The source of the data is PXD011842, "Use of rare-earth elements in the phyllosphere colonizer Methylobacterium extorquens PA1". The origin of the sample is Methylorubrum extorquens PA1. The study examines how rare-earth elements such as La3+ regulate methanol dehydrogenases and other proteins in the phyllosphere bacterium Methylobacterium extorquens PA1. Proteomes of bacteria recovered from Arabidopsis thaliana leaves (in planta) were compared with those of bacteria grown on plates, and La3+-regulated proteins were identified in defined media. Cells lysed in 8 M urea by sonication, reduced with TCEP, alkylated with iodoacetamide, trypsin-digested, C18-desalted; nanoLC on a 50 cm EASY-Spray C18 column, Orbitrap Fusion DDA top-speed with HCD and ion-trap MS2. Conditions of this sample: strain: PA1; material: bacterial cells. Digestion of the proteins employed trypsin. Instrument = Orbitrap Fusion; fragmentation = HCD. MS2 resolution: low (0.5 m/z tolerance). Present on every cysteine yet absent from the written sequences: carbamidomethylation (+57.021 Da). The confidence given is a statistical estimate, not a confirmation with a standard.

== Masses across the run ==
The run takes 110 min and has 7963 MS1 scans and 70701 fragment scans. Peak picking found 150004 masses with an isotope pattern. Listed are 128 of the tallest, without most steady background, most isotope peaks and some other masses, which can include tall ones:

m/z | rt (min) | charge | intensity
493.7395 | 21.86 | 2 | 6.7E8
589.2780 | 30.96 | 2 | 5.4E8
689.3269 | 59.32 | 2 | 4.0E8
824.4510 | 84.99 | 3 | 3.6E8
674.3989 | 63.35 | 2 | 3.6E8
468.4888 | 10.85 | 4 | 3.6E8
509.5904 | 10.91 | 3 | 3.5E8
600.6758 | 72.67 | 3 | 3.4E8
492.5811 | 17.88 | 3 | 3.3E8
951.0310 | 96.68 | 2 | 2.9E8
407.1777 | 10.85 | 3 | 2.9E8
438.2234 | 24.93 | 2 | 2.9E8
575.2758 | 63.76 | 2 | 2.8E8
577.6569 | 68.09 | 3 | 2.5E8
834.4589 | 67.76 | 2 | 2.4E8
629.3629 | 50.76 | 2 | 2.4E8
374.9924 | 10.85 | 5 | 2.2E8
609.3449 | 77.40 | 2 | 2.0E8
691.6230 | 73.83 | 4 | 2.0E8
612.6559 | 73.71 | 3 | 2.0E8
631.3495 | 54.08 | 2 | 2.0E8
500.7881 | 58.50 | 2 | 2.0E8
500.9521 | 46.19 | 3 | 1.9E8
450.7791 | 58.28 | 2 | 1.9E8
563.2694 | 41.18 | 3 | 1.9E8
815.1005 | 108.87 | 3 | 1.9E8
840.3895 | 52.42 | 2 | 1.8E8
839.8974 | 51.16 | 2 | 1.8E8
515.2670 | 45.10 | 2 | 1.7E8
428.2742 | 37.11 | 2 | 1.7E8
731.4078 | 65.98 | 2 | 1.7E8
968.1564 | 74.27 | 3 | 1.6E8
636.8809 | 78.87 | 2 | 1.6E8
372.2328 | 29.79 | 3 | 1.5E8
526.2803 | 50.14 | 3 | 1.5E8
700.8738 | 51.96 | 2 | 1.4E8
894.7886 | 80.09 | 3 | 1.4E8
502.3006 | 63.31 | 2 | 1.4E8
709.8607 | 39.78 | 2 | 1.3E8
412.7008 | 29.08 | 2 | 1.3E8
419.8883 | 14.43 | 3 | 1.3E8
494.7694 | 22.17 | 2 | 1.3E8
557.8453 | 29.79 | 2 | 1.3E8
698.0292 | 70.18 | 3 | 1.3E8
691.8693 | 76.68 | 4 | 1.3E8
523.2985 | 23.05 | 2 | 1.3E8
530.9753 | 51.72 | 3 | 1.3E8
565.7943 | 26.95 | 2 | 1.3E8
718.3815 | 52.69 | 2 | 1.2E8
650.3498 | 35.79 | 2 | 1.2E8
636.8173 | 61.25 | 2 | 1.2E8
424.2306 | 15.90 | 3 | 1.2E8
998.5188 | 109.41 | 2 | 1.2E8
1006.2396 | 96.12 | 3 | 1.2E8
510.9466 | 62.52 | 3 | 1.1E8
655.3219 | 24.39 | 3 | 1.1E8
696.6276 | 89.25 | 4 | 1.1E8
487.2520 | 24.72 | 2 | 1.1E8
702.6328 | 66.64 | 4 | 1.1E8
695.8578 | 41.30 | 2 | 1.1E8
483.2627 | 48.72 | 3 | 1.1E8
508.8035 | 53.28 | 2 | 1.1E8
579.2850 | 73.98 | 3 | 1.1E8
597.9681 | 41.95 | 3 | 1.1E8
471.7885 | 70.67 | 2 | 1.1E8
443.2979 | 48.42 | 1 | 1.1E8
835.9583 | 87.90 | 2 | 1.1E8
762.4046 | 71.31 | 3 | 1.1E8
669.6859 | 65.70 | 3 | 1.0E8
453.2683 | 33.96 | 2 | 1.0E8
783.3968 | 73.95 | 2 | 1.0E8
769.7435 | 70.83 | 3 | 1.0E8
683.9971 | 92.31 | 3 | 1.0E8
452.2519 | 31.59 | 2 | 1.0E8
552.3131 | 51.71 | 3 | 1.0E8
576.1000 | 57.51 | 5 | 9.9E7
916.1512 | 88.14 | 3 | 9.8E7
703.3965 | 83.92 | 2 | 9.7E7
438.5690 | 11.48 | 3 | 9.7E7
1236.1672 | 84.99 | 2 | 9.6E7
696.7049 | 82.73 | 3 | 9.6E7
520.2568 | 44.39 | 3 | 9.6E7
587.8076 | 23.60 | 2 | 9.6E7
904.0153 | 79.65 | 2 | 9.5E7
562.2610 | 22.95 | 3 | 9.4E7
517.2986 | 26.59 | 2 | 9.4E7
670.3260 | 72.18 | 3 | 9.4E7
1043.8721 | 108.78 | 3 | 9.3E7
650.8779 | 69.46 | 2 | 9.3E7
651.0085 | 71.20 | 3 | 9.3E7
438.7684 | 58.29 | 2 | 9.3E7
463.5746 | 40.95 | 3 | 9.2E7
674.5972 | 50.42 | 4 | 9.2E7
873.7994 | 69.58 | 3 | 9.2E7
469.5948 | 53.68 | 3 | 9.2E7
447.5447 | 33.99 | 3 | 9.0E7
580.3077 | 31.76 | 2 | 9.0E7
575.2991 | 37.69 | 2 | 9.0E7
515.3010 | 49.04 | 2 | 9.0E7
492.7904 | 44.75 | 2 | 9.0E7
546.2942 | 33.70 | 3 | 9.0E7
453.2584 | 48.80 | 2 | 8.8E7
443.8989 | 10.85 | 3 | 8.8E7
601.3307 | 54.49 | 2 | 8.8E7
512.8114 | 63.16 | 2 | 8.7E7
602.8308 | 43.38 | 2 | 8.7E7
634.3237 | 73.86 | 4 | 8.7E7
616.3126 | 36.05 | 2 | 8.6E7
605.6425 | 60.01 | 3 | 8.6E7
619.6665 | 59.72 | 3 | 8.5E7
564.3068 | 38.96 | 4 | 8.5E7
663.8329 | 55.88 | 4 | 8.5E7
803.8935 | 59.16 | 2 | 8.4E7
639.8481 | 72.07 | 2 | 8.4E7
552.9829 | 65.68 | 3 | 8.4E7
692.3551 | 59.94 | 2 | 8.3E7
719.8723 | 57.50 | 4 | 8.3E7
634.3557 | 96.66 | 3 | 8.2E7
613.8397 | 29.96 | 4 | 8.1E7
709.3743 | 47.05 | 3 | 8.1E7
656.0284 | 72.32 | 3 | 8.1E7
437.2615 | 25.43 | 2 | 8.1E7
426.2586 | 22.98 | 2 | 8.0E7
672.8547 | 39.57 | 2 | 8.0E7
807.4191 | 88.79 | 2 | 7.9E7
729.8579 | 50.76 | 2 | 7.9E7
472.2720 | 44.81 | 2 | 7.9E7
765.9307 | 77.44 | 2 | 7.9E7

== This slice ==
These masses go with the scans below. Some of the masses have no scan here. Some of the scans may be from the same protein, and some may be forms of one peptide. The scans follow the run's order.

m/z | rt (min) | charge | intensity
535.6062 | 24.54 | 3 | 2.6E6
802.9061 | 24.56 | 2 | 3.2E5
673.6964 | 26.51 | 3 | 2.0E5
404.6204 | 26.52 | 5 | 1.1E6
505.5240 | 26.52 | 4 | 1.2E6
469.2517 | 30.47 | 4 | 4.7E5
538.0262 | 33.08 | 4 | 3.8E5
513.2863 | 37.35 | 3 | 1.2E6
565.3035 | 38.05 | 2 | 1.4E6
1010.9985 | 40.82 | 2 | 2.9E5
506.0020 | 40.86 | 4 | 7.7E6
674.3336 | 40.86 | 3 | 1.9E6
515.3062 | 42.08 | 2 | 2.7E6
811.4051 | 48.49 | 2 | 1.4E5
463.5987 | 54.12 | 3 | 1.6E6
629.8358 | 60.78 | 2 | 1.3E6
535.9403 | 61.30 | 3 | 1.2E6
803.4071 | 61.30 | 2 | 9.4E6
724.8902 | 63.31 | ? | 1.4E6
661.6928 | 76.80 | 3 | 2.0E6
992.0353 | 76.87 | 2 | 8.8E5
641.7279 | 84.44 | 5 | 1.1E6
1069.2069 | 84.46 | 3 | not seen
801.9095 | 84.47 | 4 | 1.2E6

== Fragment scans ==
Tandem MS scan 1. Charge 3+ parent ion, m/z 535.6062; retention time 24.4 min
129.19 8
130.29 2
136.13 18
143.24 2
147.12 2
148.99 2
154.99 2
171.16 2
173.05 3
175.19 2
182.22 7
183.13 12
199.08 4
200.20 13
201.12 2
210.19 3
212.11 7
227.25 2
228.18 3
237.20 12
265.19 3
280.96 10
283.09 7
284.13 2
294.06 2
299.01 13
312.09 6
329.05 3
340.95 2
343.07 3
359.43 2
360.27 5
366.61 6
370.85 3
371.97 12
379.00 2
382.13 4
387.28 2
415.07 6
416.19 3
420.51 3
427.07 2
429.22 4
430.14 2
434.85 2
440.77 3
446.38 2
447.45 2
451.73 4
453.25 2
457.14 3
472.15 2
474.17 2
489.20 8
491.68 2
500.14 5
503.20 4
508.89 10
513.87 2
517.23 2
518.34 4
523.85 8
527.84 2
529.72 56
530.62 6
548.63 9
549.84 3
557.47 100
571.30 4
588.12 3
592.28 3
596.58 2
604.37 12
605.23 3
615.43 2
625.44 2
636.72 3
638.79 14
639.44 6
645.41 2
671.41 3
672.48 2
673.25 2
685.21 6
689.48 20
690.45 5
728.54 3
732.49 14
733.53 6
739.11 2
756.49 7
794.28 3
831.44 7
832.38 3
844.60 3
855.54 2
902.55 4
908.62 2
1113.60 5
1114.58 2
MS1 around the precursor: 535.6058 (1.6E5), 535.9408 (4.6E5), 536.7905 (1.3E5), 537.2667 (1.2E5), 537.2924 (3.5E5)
ID: QVTYPNAVKDEQGR
Certainty: high, 99%
Annotated peaks:
* 557.47 = y10++
* 529.72 = precursor-H2O+++
* 689.48 = y12++
* 136.13 = imm(Y)
* 732.49 = y6
* 638.79 = y11++
* 200.20 = a2
* 604.37 = y5
* 371.97 = y10+++
* 508.89 = y9++
* 548.63 = y10-H2O++ or y10-NH3++
* 489.20 = y4
* 831.44 = y7
* 733.53 = y6 13C
* 1113.60 = y10
* 360.27 = y3
* 902.55 = y8
* 228.18 = b2
* 605.23 = y5 13C
* 832.38 = y7 13C
* 210.19 = b2-H2O
* 1114.58 = y10 13C

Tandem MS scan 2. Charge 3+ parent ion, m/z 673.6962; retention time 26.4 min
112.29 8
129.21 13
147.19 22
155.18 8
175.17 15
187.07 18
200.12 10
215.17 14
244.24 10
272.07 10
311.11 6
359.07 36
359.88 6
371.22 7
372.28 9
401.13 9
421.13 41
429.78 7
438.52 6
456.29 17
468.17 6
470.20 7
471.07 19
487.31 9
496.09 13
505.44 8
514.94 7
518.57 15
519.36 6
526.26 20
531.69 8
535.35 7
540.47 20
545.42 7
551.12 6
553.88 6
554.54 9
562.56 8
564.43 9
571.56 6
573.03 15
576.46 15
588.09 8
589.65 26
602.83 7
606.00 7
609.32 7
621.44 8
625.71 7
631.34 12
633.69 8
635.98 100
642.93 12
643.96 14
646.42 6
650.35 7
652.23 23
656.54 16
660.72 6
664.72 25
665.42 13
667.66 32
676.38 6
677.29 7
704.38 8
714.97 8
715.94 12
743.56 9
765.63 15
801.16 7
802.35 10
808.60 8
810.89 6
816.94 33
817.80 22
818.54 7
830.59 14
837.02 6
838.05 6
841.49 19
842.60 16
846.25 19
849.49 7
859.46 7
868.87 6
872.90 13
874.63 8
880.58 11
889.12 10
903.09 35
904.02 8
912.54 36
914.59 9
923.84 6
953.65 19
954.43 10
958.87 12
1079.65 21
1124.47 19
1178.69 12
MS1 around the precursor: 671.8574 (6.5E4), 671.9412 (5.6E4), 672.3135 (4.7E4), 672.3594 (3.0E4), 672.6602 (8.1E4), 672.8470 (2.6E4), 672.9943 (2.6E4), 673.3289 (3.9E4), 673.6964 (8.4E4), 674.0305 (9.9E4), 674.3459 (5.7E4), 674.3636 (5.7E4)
ID: ITNAGLRESHVHDVTITR
Certainty: high, 99%
Annotated peaks:
* 635.98 = y17+++
* 421.13 = y7++
* 903.09 = y16++
* 667.66 = precursor-H2O+++
* 589.65 = y5 or b11++
* 1079.65 = b10
* 540.47 = b10++
* 953.65 = y17++
* 471.07 = y8++
* 841.49 = y7
* 846.25 = y15++
* 765.63 = b14++
* 175.17 = y1
* 215.17 = b2
* 872.90 = b16++
* 1178.69 = b11
* 715.94 = b13++
* 372.28 = y3-NH3 or a4
* 704.38 = y6
* 371.22 = y3-H2O

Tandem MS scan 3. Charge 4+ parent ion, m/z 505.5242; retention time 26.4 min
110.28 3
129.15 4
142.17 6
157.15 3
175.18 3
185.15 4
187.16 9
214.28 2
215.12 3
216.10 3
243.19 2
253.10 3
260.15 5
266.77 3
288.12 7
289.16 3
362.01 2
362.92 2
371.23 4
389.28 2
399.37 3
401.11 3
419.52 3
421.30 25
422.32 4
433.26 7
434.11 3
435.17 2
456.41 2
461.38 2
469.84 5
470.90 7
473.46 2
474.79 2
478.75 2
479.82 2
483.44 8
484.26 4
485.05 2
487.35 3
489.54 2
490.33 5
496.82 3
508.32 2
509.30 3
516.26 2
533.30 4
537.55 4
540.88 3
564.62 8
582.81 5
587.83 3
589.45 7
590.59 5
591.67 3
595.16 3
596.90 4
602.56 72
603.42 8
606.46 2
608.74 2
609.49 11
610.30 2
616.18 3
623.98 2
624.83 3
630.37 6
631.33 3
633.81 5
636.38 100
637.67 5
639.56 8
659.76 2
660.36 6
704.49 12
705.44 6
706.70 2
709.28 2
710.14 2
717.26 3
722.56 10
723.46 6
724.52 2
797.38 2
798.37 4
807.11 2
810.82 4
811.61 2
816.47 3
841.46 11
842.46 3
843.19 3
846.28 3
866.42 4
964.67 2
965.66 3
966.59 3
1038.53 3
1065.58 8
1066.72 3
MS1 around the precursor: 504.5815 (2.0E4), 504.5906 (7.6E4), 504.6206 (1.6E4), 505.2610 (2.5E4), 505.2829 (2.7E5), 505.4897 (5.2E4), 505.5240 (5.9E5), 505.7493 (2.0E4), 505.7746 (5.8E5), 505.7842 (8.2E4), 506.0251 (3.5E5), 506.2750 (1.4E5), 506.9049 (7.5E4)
The same neutral mass as scan 2, in a different charge state and at about the same time. The peaks in common include that scan's b2, y1, y6, y7, y7++ and y17+++.
ID: ITNAGLRESHVHDVTITR
Certainty: high, 99%
Annotated peaks:
* 636.38 = y17+++
* 602.56 = y16+++
* 421.30 = y7++
* 704.49 = y6
* 841.46 = y7
* 187.16 = a2
* 564.62 = y15+++
* 589.45 = y5
* 705.44 = y6 13C
* 490.33 = y4
* 215.12 = b2
* 175.18 = y1
* 110.28 = imm(H)
* 842.46 = y7 13C
* 389.28 = y3

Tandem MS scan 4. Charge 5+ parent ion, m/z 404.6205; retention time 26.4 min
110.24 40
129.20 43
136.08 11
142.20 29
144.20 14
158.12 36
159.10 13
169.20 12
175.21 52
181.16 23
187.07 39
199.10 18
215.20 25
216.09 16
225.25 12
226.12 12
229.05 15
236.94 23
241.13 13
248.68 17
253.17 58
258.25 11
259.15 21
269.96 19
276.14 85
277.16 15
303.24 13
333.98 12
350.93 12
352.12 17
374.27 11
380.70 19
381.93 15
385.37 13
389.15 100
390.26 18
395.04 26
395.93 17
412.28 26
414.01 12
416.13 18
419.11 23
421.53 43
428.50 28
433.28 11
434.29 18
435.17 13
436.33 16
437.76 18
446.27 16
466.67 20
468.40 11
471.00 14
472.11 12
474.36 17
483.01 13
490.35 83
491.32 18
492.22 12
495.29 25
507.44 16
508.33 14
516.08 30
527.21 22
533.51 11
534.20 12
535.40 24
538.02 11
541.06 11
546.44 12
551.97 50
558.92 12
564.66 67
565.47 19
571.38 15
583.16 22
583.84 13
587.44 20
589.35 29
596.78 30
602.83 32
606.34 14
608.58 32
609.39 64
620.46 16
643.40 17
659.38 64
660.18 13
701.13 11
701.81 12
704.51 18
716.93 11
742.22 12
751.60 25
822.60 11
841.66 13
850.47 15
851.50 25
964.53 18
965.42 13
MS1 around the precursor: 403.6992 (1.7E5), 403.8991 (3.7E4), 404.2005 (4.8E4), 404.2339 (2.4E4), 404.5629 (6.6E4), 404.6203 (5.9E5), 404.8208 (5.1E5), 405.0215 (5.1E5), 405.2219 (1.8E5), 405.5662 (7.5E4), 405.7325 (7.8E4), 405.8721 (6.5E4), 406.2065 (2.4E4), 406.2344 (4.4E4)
Same neutral mass as scan 2, at another charge and at about the same time. The peaks in common include scan 2's b2, y1, y6 and y7++.
ID: ITNAGLRESHVHDVTITR
Certainty: high, 99%
Annotated peaks:
* 389.15 = y3 or y10+++
* 276.14 = y2
* 490.35 = y4
* 564.66 = y15+++
* 175.21 = y1
* 421.53 = y7++
* 110.24 = imm(H)
* 187.07 = a2
* 589.35 = y5
* 215.20 = b2
* 259.15 = y2-NH3
* 491.32 = y4 13C
* 704.51 = y6
* 571.38 = y5-H2O

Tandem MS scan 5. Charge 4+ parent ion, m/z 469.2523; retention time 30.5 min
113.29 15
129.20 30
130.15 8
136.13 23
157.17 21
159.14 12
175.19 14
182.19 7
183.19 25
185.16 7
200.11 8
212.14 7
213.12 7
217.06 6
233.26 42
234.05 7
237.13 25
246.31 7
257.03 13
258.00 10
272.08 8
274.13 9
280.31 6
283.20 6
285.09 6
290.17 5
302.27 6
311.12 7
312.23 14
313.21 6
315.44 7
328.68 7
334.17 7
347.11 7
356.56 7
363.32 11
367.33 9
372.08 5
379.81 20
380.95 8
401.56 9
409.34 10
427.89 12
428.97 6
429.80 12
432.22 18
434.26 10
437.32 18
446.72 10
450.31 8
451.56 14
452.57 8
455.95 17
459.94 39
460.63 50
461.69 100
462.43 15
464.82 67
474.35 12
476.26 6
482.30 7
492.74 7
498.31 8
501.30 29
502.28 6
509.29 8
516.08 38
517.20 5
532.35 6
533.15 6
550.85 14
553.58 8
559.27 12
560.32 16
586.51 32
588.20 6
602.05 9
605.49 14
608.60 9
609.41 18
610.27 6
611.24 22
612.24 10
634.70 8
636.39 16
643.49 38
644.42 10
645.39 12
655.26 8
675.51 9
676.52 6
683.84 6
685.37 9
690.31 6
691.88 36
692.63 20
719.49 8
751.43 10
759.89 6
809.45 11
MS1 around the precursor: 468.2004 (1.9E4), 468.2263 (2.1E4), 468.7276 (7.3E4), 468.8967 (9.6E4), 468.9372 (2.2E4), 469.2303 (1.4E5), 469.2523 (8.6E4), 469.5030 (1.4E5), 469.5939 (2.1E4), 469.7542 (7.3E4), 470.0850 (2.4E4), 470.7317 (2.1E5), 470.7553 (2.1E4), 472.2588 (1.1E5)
Against scan 1, this peptide measures about 269.18 Da heavier. Moved by the same mass, divided by the ion's charge: that scan's y9++ to 643.49 (y11++ here), y10++ to 691.88 (y12++ here), y10+++ to 461.69 (y12+++ here).
ID: QVTYPNAVKDEQGRLR
Certainty: high, 98%
Annotated peaks:
* 461.69 = y12+++
* 464.82 = precursor-H2O++++
* 643.49 = y11++
* 516.08 = y13+++
* 691.88 = y12++
* 586.51 = y10++
* 136.13 = imm(Y)
* 437.32 = b8++ or y7++
* 175.19 = y1
* 550.85 = y9++
* 685.37 = b6-H2O
* 200.11 = a2

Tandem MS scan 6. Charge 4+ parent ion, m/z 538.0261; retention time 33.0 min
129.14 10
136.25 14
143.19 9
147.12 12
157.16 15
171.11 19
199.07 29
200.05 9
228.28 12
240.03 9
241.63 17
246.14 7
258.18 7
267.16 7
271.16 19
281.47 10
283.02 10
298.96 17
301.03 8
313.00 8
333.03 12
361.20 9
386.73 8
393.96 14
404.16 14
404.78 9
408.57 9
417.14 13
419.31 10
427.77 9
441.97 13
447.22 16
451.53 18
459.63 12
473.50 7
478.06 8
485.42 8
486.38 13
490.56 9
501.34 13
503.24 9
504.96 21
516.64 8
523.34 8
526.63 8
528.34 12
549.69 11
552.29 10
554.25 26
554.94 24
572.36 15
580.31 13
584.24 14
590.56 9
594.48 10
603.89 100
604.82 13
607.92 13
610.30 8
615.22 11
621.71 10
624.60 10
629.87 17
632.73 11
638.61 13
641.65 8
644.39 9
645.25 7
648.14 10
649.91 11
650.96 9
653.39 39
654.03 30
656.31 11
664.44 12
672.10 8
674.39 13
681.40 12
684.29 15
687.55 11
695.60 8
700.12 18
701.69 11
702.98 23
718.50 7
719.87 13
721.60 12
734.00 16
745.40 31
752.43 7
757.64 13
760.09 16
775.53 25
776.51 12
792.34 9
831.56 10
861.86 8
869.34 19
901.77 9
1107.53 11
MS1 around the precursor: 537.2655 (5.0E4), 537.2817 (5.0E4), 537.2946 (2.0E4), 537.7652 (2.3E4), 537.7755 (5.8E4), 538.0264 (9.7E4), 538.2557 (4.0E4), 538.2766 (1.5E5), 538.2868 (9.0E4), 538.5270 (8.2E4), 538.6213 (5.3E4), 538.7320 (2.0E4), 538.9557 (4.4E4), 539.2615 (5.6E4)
ID: LIDAGCDVVVVDTAHGHSRK
Certainty: high, 99%
Annotated peaks:
* 603.89 = y11++
* 653.39 = y12++
* 745.40 = b7
* 554.25 = y10++
* 702.98 = y13++
* 584.24 = y5
* 147.12 = y1
* 1107.53 = y10
* 129.14 = y1-H2O
* 792.34 = y7

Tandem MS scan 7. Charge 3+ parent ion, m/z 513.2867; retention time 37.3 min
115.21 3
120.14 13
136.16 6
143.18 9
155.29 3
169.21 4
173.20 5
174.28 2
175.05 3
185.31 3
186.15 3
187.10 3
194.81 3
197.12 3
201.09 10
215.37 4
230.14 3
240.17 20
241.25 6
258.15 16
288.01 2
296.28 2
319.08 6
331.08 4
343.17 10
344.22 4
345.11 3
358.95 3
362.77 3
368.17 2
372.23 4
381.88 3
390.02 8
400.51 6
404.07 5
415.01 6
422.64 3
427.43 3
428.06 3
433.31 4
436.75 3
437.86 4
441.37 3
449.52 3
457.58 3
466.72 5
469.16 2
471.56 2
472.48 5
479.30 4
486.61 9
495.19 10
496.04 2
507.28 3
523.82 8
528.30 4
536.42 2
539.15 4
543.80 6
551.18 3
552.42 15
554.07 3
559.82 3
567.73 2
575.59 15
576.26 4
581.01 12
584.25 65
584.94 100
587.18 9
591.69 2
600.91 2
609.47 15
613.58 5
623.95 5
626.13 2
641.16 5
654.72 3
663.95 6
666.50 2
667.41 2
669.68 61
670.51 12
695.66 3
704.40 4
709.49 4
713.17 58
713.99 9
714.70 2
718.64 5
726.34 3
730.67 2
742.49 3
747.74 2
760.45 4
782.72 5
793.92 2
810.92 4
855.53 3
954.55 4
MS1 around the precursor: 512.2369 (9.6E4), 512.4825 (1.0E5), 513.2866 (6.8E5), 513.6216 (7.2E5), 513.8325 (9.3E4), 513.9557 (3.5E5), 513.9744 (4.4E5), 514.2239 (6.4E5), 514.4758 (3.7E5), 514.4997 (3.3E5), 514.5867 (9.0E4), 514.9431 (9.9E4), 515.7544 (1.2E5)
ID: ISGIPVVERGPNGSR
Certainty: high, 99%
Annotated peaks:
* 584.25 = y11++
* 669.68 = y13++
* 713.17 = y14++
* 240.17 = b3-H2O
* 258.15 = b3
* 575.59 = y11-H2O++ or y11-NH3++
* 343.17 = a4
* 201.09 = b2
* 587.18 = y6
* 486.61 = y9++
* 319.08 = y3
* 433.31 = y4
* 175.05 = y1
* 666.50 = b7

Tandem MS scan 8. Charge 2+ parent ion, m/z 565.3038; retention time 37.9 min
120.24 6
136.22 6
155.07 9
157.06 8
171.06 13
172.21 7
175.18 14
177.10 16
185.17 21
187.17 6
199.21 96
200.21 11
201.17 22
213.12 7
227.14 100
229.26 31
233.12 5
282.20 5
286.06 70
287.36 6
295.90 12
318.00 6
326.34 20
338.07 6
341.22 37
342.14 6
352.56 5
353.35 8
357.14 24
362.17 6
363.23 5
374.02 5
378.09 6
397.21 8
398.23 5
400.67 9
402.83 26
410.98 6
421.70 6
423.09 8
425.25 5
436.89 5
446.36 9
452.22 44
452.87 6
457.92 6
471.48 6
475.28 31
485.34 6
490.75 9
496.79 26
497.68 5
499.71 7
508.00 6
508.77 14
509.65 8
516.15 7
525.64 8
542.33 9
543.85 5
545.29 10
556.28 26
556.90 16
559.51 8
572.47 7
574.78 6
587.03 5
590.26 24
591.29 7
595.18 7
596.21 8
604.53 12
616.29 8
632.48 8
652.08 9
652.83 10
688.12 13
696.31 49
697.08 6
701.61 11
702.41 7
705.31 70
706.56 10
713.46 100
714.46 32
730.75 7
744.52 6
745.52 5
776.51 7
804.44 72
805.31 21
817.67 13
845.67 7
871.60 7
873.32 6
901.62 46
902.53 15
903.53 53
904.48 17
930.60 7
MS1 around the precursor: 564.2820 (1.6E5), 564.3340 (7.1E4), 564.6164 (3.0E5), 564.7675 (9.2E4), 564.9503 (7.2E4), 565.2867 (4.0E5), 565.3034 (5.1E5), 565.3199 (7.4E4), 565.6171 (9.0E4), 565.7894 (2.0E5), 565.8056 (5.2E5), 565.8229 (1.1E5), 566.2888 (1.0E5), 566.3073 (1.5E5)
ID: LLVVDDHYR
Certainty: high, 99%
Annotated peaks:
* 227.14 = b2
* 199.21 = a2
* 804.44 = y6
* 705.31 = y5
* 903.53 = y7
* 452.22 = y7++
* 475.28 = y3
* 556.28 = precursor-H2O++
* 402.83 = y6++
* 590.26 = y4
* 805.31 = y6 13C
* 326.34 = b3
* 904.48 = y7 13C
* 508.77 = y8++
* 175.18 = y1
* 295.90 = y4++
* 353.35 = y5++
* 591.29 = y4 13C
* 136.22 = imm(Y)
* 425.25 = b4

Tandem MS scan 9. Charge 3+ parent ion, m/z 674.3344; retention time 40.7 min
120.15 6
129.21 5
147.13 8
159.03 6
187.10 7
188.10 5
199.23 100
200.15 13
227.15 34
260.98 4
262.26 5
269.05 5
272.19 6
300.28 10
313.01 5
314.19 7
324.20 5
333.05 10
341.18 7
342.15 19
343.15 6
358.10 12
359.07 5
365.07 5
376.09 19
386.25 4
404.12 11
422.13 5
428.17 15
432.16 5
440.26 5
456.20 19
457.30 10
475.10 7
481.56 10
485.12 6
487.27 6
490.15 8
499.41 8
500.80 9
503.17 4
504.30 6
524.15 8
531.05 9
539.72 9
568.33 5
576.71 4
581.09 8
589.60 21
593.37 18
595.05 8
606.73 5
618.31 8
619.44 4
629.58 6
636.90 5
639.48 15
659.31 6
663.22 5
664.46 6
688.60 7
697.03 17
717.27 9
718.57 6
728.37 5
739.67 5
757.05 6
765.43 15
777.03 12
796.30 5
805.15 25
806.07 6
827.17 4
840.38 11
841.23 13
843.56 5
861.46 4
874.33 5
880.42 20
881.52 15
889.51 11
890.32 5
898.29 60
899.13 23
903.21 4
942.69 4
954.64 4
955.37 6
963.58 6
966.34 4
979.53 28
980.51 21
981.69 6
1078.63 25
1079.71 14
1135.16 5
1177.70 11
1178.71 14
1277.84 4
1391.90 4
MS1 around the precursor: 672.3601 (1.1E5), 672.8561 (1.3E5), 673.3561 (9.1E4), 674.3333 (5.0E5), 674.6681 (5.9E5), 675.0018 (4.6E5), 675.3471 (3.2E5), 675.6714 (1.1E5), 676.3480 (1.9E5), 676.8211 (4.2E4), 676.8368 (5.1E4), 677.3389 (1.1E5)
Against scan 6, the neutral mass is about 128.09 Da lighter. Shifted by that mass, divided by the ion's charge: that scan's y5 to 456.20 (y4 here), y7 to 664.46 (y6 here), y10 to 979.53 (y9 here), y11++ to 539.72 (y10++ here), y12++ to 589.60 (y11++ here).
ID: LIDAGCDVVVVDTAHGHSR
Certainty: high, 99%
Annotated peaks:
* 199.23 = a2
* 898.29 = y17++
* 227.15 = b2
* 979.53 = y9
* 1078.63 = y10
* 805.15 = y15++
* 589.60 = y11++
* 980.51 = y9 13C
* 880.42 = y8
* 342.15 = b3
* 456.20 = y4
* 593.37 = y5
* 765.43 = y7
* 1079.71 = y10 13C
* 1177.70 = y11
* 840.38 = y16++
* 539.72 = y10++
* 717.27 = a7
* 314.19 = a3
* 664.46 = y6
* 262.26 = y2
* 324.20 = b3-H2O
* 954.64 = y18++
* 1391.90 = y13

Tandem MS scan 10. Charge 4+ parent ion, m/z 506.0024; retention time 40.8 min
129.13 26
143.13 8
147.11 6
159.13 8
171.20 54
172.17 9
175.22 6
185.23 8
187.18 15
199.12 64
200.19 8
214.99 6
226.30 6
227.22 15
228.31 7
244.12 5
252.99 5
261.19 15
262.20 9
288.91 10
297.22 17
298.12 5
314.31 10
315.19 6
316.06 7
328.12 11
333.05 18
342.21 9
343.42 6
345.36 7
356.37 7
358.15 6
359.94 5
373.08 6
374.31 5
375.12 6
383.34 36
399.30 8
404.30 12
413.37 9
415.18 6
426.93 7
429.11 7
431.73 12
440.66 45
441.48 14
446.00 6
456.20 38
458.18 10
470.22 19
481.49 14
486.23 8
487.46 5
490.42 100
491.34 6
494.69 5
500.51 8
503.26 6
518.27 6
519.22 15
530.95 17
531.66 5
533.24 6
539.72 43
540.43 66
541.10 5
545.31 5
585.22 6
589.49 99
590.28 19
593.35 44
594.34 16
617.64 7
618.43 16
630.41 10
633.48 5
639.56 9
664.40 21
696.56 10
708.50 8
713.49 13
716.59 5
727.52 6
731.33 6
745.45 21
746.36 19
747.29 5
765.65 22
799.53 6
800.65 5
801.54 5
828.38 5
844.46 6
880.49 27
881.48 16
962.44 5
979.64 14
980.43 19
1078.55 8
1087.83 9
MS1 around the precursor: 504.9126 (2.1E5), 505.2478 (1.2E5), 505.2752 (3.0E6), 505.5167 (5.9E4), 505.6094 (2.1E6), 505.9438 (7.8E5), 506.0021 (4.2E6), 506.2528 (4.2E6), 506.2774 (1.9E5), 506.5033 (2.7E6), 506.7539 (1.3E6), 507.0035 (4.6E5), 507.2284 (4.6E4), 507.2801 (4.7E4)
The same neutral mass as scan 9, in a different charge state and at about the same time. The peaks in common include scan 9's y5, y6, y7, y8, y9, y10, y10++ and y11++.
ID: LIDAGCDVVVVDTAHGHSR
Certainty: high, 99%
Annotated peaks:
* 490.42 = y9++
* 589.49 = y11++
* 199.12 = a2
* 440.66 = y8++
* 593.35 = y5
* 539.72 = y10++
* 456.20 = y4
* 383.34 = y7++
* 880.49 = y8
* 765.65 = y7
* 664.40 = y6
* 745.45 = b7
* 470.22 = b5
* 297.22 = y5++
* 881.48 = y8 13C
* 594.34 = y5 13C
* 227.22 = b2
* 979.64 = y9
* 630.41 = b6
* 314.31 = a3
* 696.56 = y13++
* 342.21 = b3
* 413.37 = b4
* 399.30 = y3
* 1078.55 = y10
* 844.46 = b8
* 175.22 = y1

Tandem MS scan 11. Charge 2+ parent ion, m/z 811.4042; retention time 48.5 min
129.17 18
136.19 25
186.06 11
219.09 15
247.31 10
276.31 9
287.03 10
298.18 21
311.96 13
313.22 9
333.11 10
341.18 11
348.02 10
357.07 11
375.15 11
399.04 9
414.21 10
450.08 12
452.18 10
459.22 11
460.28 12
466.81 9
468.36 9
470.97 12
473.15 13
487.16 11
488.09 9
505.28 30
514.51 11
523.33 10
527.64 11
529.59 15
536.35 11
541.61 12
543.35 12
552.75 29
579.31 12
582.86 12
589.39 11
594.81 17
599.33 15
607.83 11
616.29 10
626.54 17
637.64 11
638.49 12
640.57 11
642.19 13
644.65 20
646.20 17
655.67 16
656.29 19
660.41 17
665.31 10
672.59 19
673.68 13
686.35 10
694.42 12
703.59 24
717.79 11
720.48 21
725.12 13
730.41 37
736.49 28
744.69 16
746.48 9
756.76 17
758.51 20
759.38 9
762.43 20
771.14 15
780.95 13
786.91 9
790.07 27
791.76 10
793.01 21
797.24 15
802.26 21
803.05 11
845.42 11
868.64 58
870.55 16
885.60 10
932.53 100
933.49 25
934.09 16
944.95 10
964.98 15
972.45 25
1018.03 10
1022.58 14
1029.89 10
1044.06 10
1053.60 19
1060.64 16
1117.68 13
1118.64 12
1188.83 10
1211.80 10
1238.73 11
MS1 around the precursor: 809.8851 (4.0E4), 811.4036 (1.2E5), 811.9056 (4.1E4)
ID: FATNAGQPVAELM(ox)TR
Certainty: high, 99%
Annotated peaks:
* 932.53 = y8
* 868.64 = b9-H2O
* 505.28 = b5
* 736.49 = y6
* 933.49 = y8 13C
* 1060.64 = y9
* 219.09 = b2
* 1117.68 = y10
* 487.16 = b5-H2O
* 536.35 = y4
* 1188.83 = y11
* 665.31 = y5
* 276.31 = y2

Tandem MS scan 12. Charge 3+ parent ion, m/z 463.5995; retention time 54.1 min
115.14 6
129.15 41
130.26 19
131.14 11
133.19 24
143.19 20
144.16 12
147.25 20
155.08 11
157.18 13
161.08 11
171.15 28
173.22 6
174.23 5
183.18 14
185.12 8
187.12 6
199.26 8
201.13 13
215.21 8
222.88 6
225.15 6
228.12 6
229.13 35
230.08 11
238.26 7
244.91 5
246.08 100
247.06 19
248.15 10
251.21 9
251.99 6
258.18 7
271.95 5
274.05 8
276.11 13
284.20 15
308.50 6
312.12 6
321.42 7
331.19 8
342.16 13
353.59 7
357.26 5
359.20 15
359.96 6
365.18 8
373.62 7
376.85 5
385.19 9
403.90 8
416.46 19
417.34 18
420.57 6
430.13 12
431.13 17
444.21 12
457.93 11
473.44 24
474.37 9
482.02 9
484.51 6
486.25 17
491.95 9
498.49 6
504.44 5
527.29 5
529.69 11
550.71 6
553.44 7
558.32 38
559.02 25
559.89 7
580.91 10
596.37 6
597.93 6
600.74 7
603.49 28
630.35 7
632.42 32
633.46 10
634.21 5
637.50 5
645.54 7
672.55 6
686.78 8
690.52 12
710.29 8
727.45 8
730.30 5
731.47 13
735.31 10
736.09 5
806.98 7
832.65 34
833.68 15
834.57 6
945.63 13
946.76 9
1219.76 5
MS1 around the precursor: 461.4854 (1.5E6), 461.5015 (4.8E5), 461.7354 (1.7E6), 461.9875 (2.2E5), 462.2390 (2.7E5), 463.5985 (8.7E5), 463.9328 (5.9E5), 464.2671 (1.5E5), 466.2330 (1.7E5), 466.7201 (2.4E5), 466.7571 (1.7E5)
ID: CIGLITVKDIEK
Certainty: high, 99%
Annotated peaks:
* 246.08 = a2
* 129.15 = y1-H2O
* 558.32 = y10++
* 832.65 = y7
* 632.42 = y5
* 133.19 = a1
* 473.44 = y8++
* 147.25 = y1
* 833.68 = y7 13C
* 945.63 = y8
* 731.47 = y6
* 276.11 = y2
* 444.21 = b4
* 457.93 = precursor-H2O+++
* 633.46 = y5 13C
* 946.76 = y8 13C
* 491.95 = b9-H2O++
* 274.05 = b2
* 331.19 = b3
* 258.18 = y2-H2O
* 504.44 = y4

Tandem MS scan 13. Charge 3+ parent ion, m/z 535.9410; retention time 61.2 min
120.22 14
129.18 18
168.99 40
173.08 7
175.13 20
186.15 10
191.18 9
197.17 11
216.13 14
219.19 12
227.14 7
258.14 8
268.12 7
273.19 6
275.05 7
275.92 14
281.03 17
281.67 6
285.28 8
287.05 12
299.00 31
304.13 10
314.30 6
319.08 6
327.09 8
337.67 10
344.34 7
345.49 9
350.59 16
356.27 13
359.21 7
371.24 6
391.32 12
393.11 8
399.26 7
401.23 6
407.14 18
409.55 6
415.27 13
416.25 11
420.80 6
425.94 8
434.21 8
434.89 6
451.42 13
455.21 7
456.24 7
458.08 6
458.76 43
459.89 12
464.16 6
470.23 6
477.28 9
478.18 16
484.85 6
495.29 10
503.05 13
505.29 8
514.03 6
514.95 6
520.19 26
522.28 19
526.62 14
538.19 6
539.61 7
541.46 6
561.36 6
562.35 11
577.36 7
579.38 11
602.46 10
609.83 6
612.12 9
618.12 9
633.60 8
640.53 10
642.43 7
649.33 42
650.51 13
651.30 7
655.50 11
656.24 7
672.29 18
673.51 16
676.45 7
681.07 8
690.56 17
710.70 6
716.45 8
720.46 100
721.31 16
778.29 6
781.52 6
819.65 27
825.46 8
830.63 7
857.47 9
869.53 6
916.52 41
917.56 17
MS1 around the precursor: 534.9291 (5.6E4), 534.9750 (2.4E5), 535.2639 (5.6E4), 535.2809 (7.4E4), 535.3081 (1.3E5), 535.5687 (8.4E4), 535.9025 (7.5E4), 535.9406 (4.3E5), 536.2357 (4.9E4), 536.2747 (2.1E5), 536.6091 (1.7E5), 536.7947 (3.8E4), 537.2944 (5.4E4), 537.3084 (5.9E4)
Against scan 11, the neutral mass is about 15.99 Da lighter. Shared peaks include scan 11's b2 and b5. Moved by the same mass: scan 11's y4 to 520.19, y5 to 649.33, y6 to 720.46, y8 to 916.52.
ID: FATNAGQPVAELMTR
Certainty: high, 99%
Annotated peaks:
* 720.46 = y6
* 458.76 = y8++
* 649.33 = y5
* 916.52 = y8
* 819.65 = y7
* 520.19 = y4
* 175.13 = y1
* 407.14 = y3
* 917.56 = y8 13C
* 721.31 = y6 13C
* 650.51 = y5 13C
* 219.19 = b2
* 562.35 = b6
* 191.18 = a2
* 716.45 = b14++
* 434.21 = b4
* 505.29 = b5
* 258.14 = y2-H2O

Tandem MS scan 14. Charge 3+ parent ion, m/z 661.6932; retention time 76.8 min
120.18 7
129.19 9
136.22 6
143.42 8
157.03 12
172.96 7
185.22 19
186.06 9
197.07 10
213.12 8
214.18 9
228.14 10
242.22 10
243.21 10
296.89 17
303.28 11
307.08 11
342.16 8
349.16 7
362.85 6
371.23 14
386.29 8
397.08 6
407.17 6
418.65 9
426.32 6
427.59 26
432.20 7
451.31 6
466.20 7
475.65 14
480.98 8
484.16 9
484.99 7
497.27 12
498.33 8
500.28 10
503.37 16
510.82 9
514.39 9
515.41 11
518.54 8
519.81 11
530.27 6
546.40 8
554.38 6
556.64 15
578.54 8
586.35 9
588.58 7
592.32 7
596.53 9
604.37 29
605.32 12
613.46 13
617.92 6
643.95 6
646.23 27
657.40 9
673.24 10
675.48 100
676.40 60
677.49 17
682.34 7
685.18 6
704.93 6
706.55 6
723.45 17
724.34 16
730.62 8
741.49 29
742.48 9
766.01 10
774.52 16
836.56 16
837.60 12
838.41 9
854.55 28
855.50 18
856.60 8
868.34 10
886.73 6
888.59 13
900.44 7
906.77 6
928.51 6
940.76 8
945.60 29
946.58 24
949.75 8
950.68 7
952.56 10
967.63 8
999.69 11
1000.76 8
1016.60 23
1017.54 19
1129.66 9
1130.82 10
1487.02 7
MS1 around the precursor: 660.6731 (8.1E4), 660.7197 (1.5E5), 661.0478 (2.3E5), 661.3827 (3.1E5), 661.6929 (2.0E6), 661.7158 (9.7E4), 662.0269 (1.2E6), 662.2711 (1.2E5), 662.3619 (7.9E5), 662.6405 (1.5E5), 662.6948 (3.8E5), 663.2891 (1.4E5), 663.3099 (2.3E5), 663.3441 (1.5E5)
ID: QLSNAVQIIAGNVATAEGAR
Certainty: high, 99%
Annotated peaks:
* 675.48 = y7
* 604.37 = y6
* 945.60 = y10
* 741.49 = b7
* 854.55 = b8
* 1016.60 = y11
* 855.50 = b8 13C
* 723.45 = b7-H2O
* 774.52 = y8
* 836.56 = b8-H2O
* 503.37 = y5
* 613.46 = b6
* 888.59 = y9
* 605.32 = y6 13C
* 519.81 = b10++
* 303.28 = y3
* 242.22 = b2
* 657.40 = y7-H2O
* 514.39 = b5
* 214.18 = a2
* 742.48 = b7 13C
* 586.35 = y6-H2O
* 1129.66 = y12
* 949.75 = b9-H2O
* 967.63 = b9
* 432.20 = y4
* 426.32 = b4-NH3

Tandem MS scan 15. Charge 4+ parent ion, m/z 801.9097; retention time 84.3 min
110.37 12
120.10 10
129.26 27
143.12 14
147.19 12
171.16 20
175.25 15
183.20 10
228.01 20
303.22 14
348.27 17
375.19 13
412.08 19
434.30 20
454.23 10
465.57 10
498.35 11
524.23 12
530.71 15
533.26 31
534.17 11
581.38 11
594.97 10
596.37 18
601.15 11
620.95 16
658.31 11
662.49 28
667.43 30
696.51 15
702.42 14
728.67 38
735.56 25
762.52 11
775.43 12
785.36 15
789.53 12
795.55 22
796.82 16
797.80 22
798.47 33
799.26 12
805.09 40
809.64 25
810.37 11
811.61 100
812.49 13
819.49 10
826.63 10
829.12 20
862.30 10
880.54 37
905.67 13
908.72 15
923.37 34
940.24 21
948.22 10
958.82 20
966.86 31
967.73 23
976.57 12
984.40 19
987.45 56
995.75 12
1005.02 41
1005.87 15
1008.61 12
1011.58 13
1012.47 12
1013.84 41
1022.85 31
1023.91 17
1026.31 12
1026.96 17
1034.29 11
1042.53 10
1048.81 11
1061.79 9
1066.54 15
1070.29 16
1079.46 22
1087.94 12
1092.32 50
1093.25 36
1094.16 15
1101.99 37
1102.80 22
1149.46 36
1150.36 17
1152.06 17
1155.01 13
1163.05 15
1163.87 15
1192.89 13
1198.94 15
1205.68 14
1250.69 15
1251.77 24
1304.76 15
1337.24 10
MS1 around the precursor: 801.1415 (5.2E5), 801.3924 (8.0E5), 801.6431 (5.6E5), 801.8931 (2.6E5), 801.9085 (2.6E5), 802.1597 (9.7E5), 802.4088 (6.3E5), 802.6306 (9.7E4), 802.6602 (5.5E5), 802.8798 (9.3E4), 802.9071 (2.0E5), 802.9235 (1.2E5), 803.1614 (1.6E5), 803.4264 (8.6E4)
ID: KYESGMVLNPITIHPDETLADAFEVMKR
Certainty: high, 99%
Annotated peaks:
* 811.61 = y14++
* 987.45 = y17++
* 1092.32 = y19++
* 1013.84 = b18++
* 728.67 = y19+++
* 880.54 = y7
* 1149.46 = y20++
* 533.26 = y4
* 1022.85 = b9
* 662.49 = y5
* 809.64 = y6
* 795.55 = b7
* 797.80 = precursor-H2O++++
* 434.30 = y3
* 1023.91 = b9 13C
* 1070.29 = b19++
* 175.25 = y1
* 1066.54 = y9
* 908.72 = b8
* 1198.94 = b22++
* 1205.68 = y21++
* 303.22 = y2
* 110.37 = imm(H)
* 995.75 = y8
* 534.17 = y4 13C
* 120.10 = imm(F)

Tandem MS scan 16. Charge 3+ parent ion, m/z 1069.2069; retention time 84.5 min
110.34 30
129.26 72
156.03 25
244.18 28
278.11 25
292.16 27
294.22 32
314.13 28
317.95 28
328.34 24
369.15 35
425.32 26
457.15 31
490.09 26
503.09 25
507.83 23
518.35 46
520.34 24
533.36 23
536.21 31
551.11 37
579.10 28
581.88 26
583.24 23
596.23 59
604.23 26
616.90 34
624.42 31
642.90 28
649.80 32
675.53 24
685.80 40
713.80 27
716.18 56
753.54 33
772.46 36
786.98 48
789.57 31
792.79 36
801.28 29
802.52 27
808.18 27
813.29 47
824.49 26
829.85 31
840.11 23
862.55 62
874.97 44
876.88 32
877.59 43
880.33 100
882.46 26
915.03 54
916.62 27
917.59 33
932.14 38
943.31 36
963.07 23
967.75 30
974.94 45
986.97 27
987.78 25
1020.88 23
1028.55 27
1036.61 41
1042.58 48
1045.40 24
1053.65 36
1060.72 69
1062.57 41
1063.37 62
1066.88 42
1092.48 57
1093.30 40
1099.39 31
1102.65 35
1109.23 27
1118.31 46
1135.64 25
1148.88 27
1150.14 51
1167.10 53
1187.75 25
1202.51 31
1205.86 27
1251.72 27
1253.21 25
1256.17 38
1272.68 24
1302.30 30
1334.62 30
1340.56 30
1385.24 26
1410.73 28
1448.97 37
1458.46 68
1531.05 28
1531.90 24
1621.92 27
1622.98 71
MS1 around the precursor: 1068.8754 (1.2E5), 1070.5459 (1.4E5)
ID: no peptide assigned

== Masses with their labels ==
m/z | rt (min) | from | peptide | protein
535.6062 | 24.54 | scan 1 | QVTYPNAVKDEQGR | guaB
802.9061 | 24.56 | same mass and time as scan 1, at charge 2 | QVTYPNAVKDEQGR | guaB
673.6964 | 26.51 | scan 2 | ITNAGLRESHVHDVTITR | guaB
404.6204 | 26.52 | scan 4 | ITNAGLRESHVHDVTITR | guaB
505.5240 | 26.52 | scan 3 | ITNAGLRESHVHDVTITR | guaB
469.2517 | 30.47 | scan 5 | QVTYPNAVKDEQGRLR | guaB
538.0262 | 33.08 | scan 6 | LIDAGCDVVVVDTAHGHSRK | guaB
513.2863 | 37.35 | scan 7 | ISGIPVVERGPNGSR | guaB
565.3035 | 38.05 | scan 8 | LLVVDDHYR | guaB
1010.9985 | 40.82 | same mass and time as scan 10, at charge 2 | LIDAGCDVVVVDTAHGHSR | guaB
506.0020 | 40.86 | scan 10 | LIDAGCDVVVVDTAHGHSR | guaB
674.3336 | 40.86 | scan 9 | LIDAGCDVVVVDTAHGHSR | guaB
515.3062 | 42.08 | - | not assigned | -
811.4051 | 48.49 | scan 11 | FATNAGQPVAELM(ox)TR | guaB
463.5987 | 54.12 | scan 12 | CIGLITVKDIEK | guaB
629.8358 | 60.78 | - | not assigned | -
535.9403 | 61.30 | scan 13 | FATNAGQPVAELMTR | guaB
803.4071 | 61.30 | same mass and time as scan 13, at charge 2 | FATNAGQPVAELMTR | guaB
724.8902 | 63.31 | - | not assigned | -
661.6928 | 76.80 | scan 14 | QLSNAVQIIAGNVATAEGAR | guaB
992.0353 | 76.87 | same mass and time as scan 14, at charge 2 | QLSNAVQIIAGNVATAEGAR | guaB
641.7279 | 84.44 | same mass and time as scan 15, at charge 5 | KYESGMVLNPITIHPDETLADAFEVMKR | guaB
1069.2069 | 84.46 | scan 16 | not assigned | -
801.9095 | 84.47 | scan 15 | KYESGMVLNPITIHPDETLADAFEVMKR | guaB

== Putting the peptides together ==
- Scans 1, 2, 3, 4, 5, 6, 7, 8, 9, 10, 11, 12, 13, 14 and 15: 11 peptides of Inosine-5'-monophosphate dehydrogenase (guaB, A0A1S1P243, Methylorubrum extorquens). These scans cover residues 92-119, 122-136, 150-164, 191-227, 245-264, 274-293 and 471-488 of its 496 residues.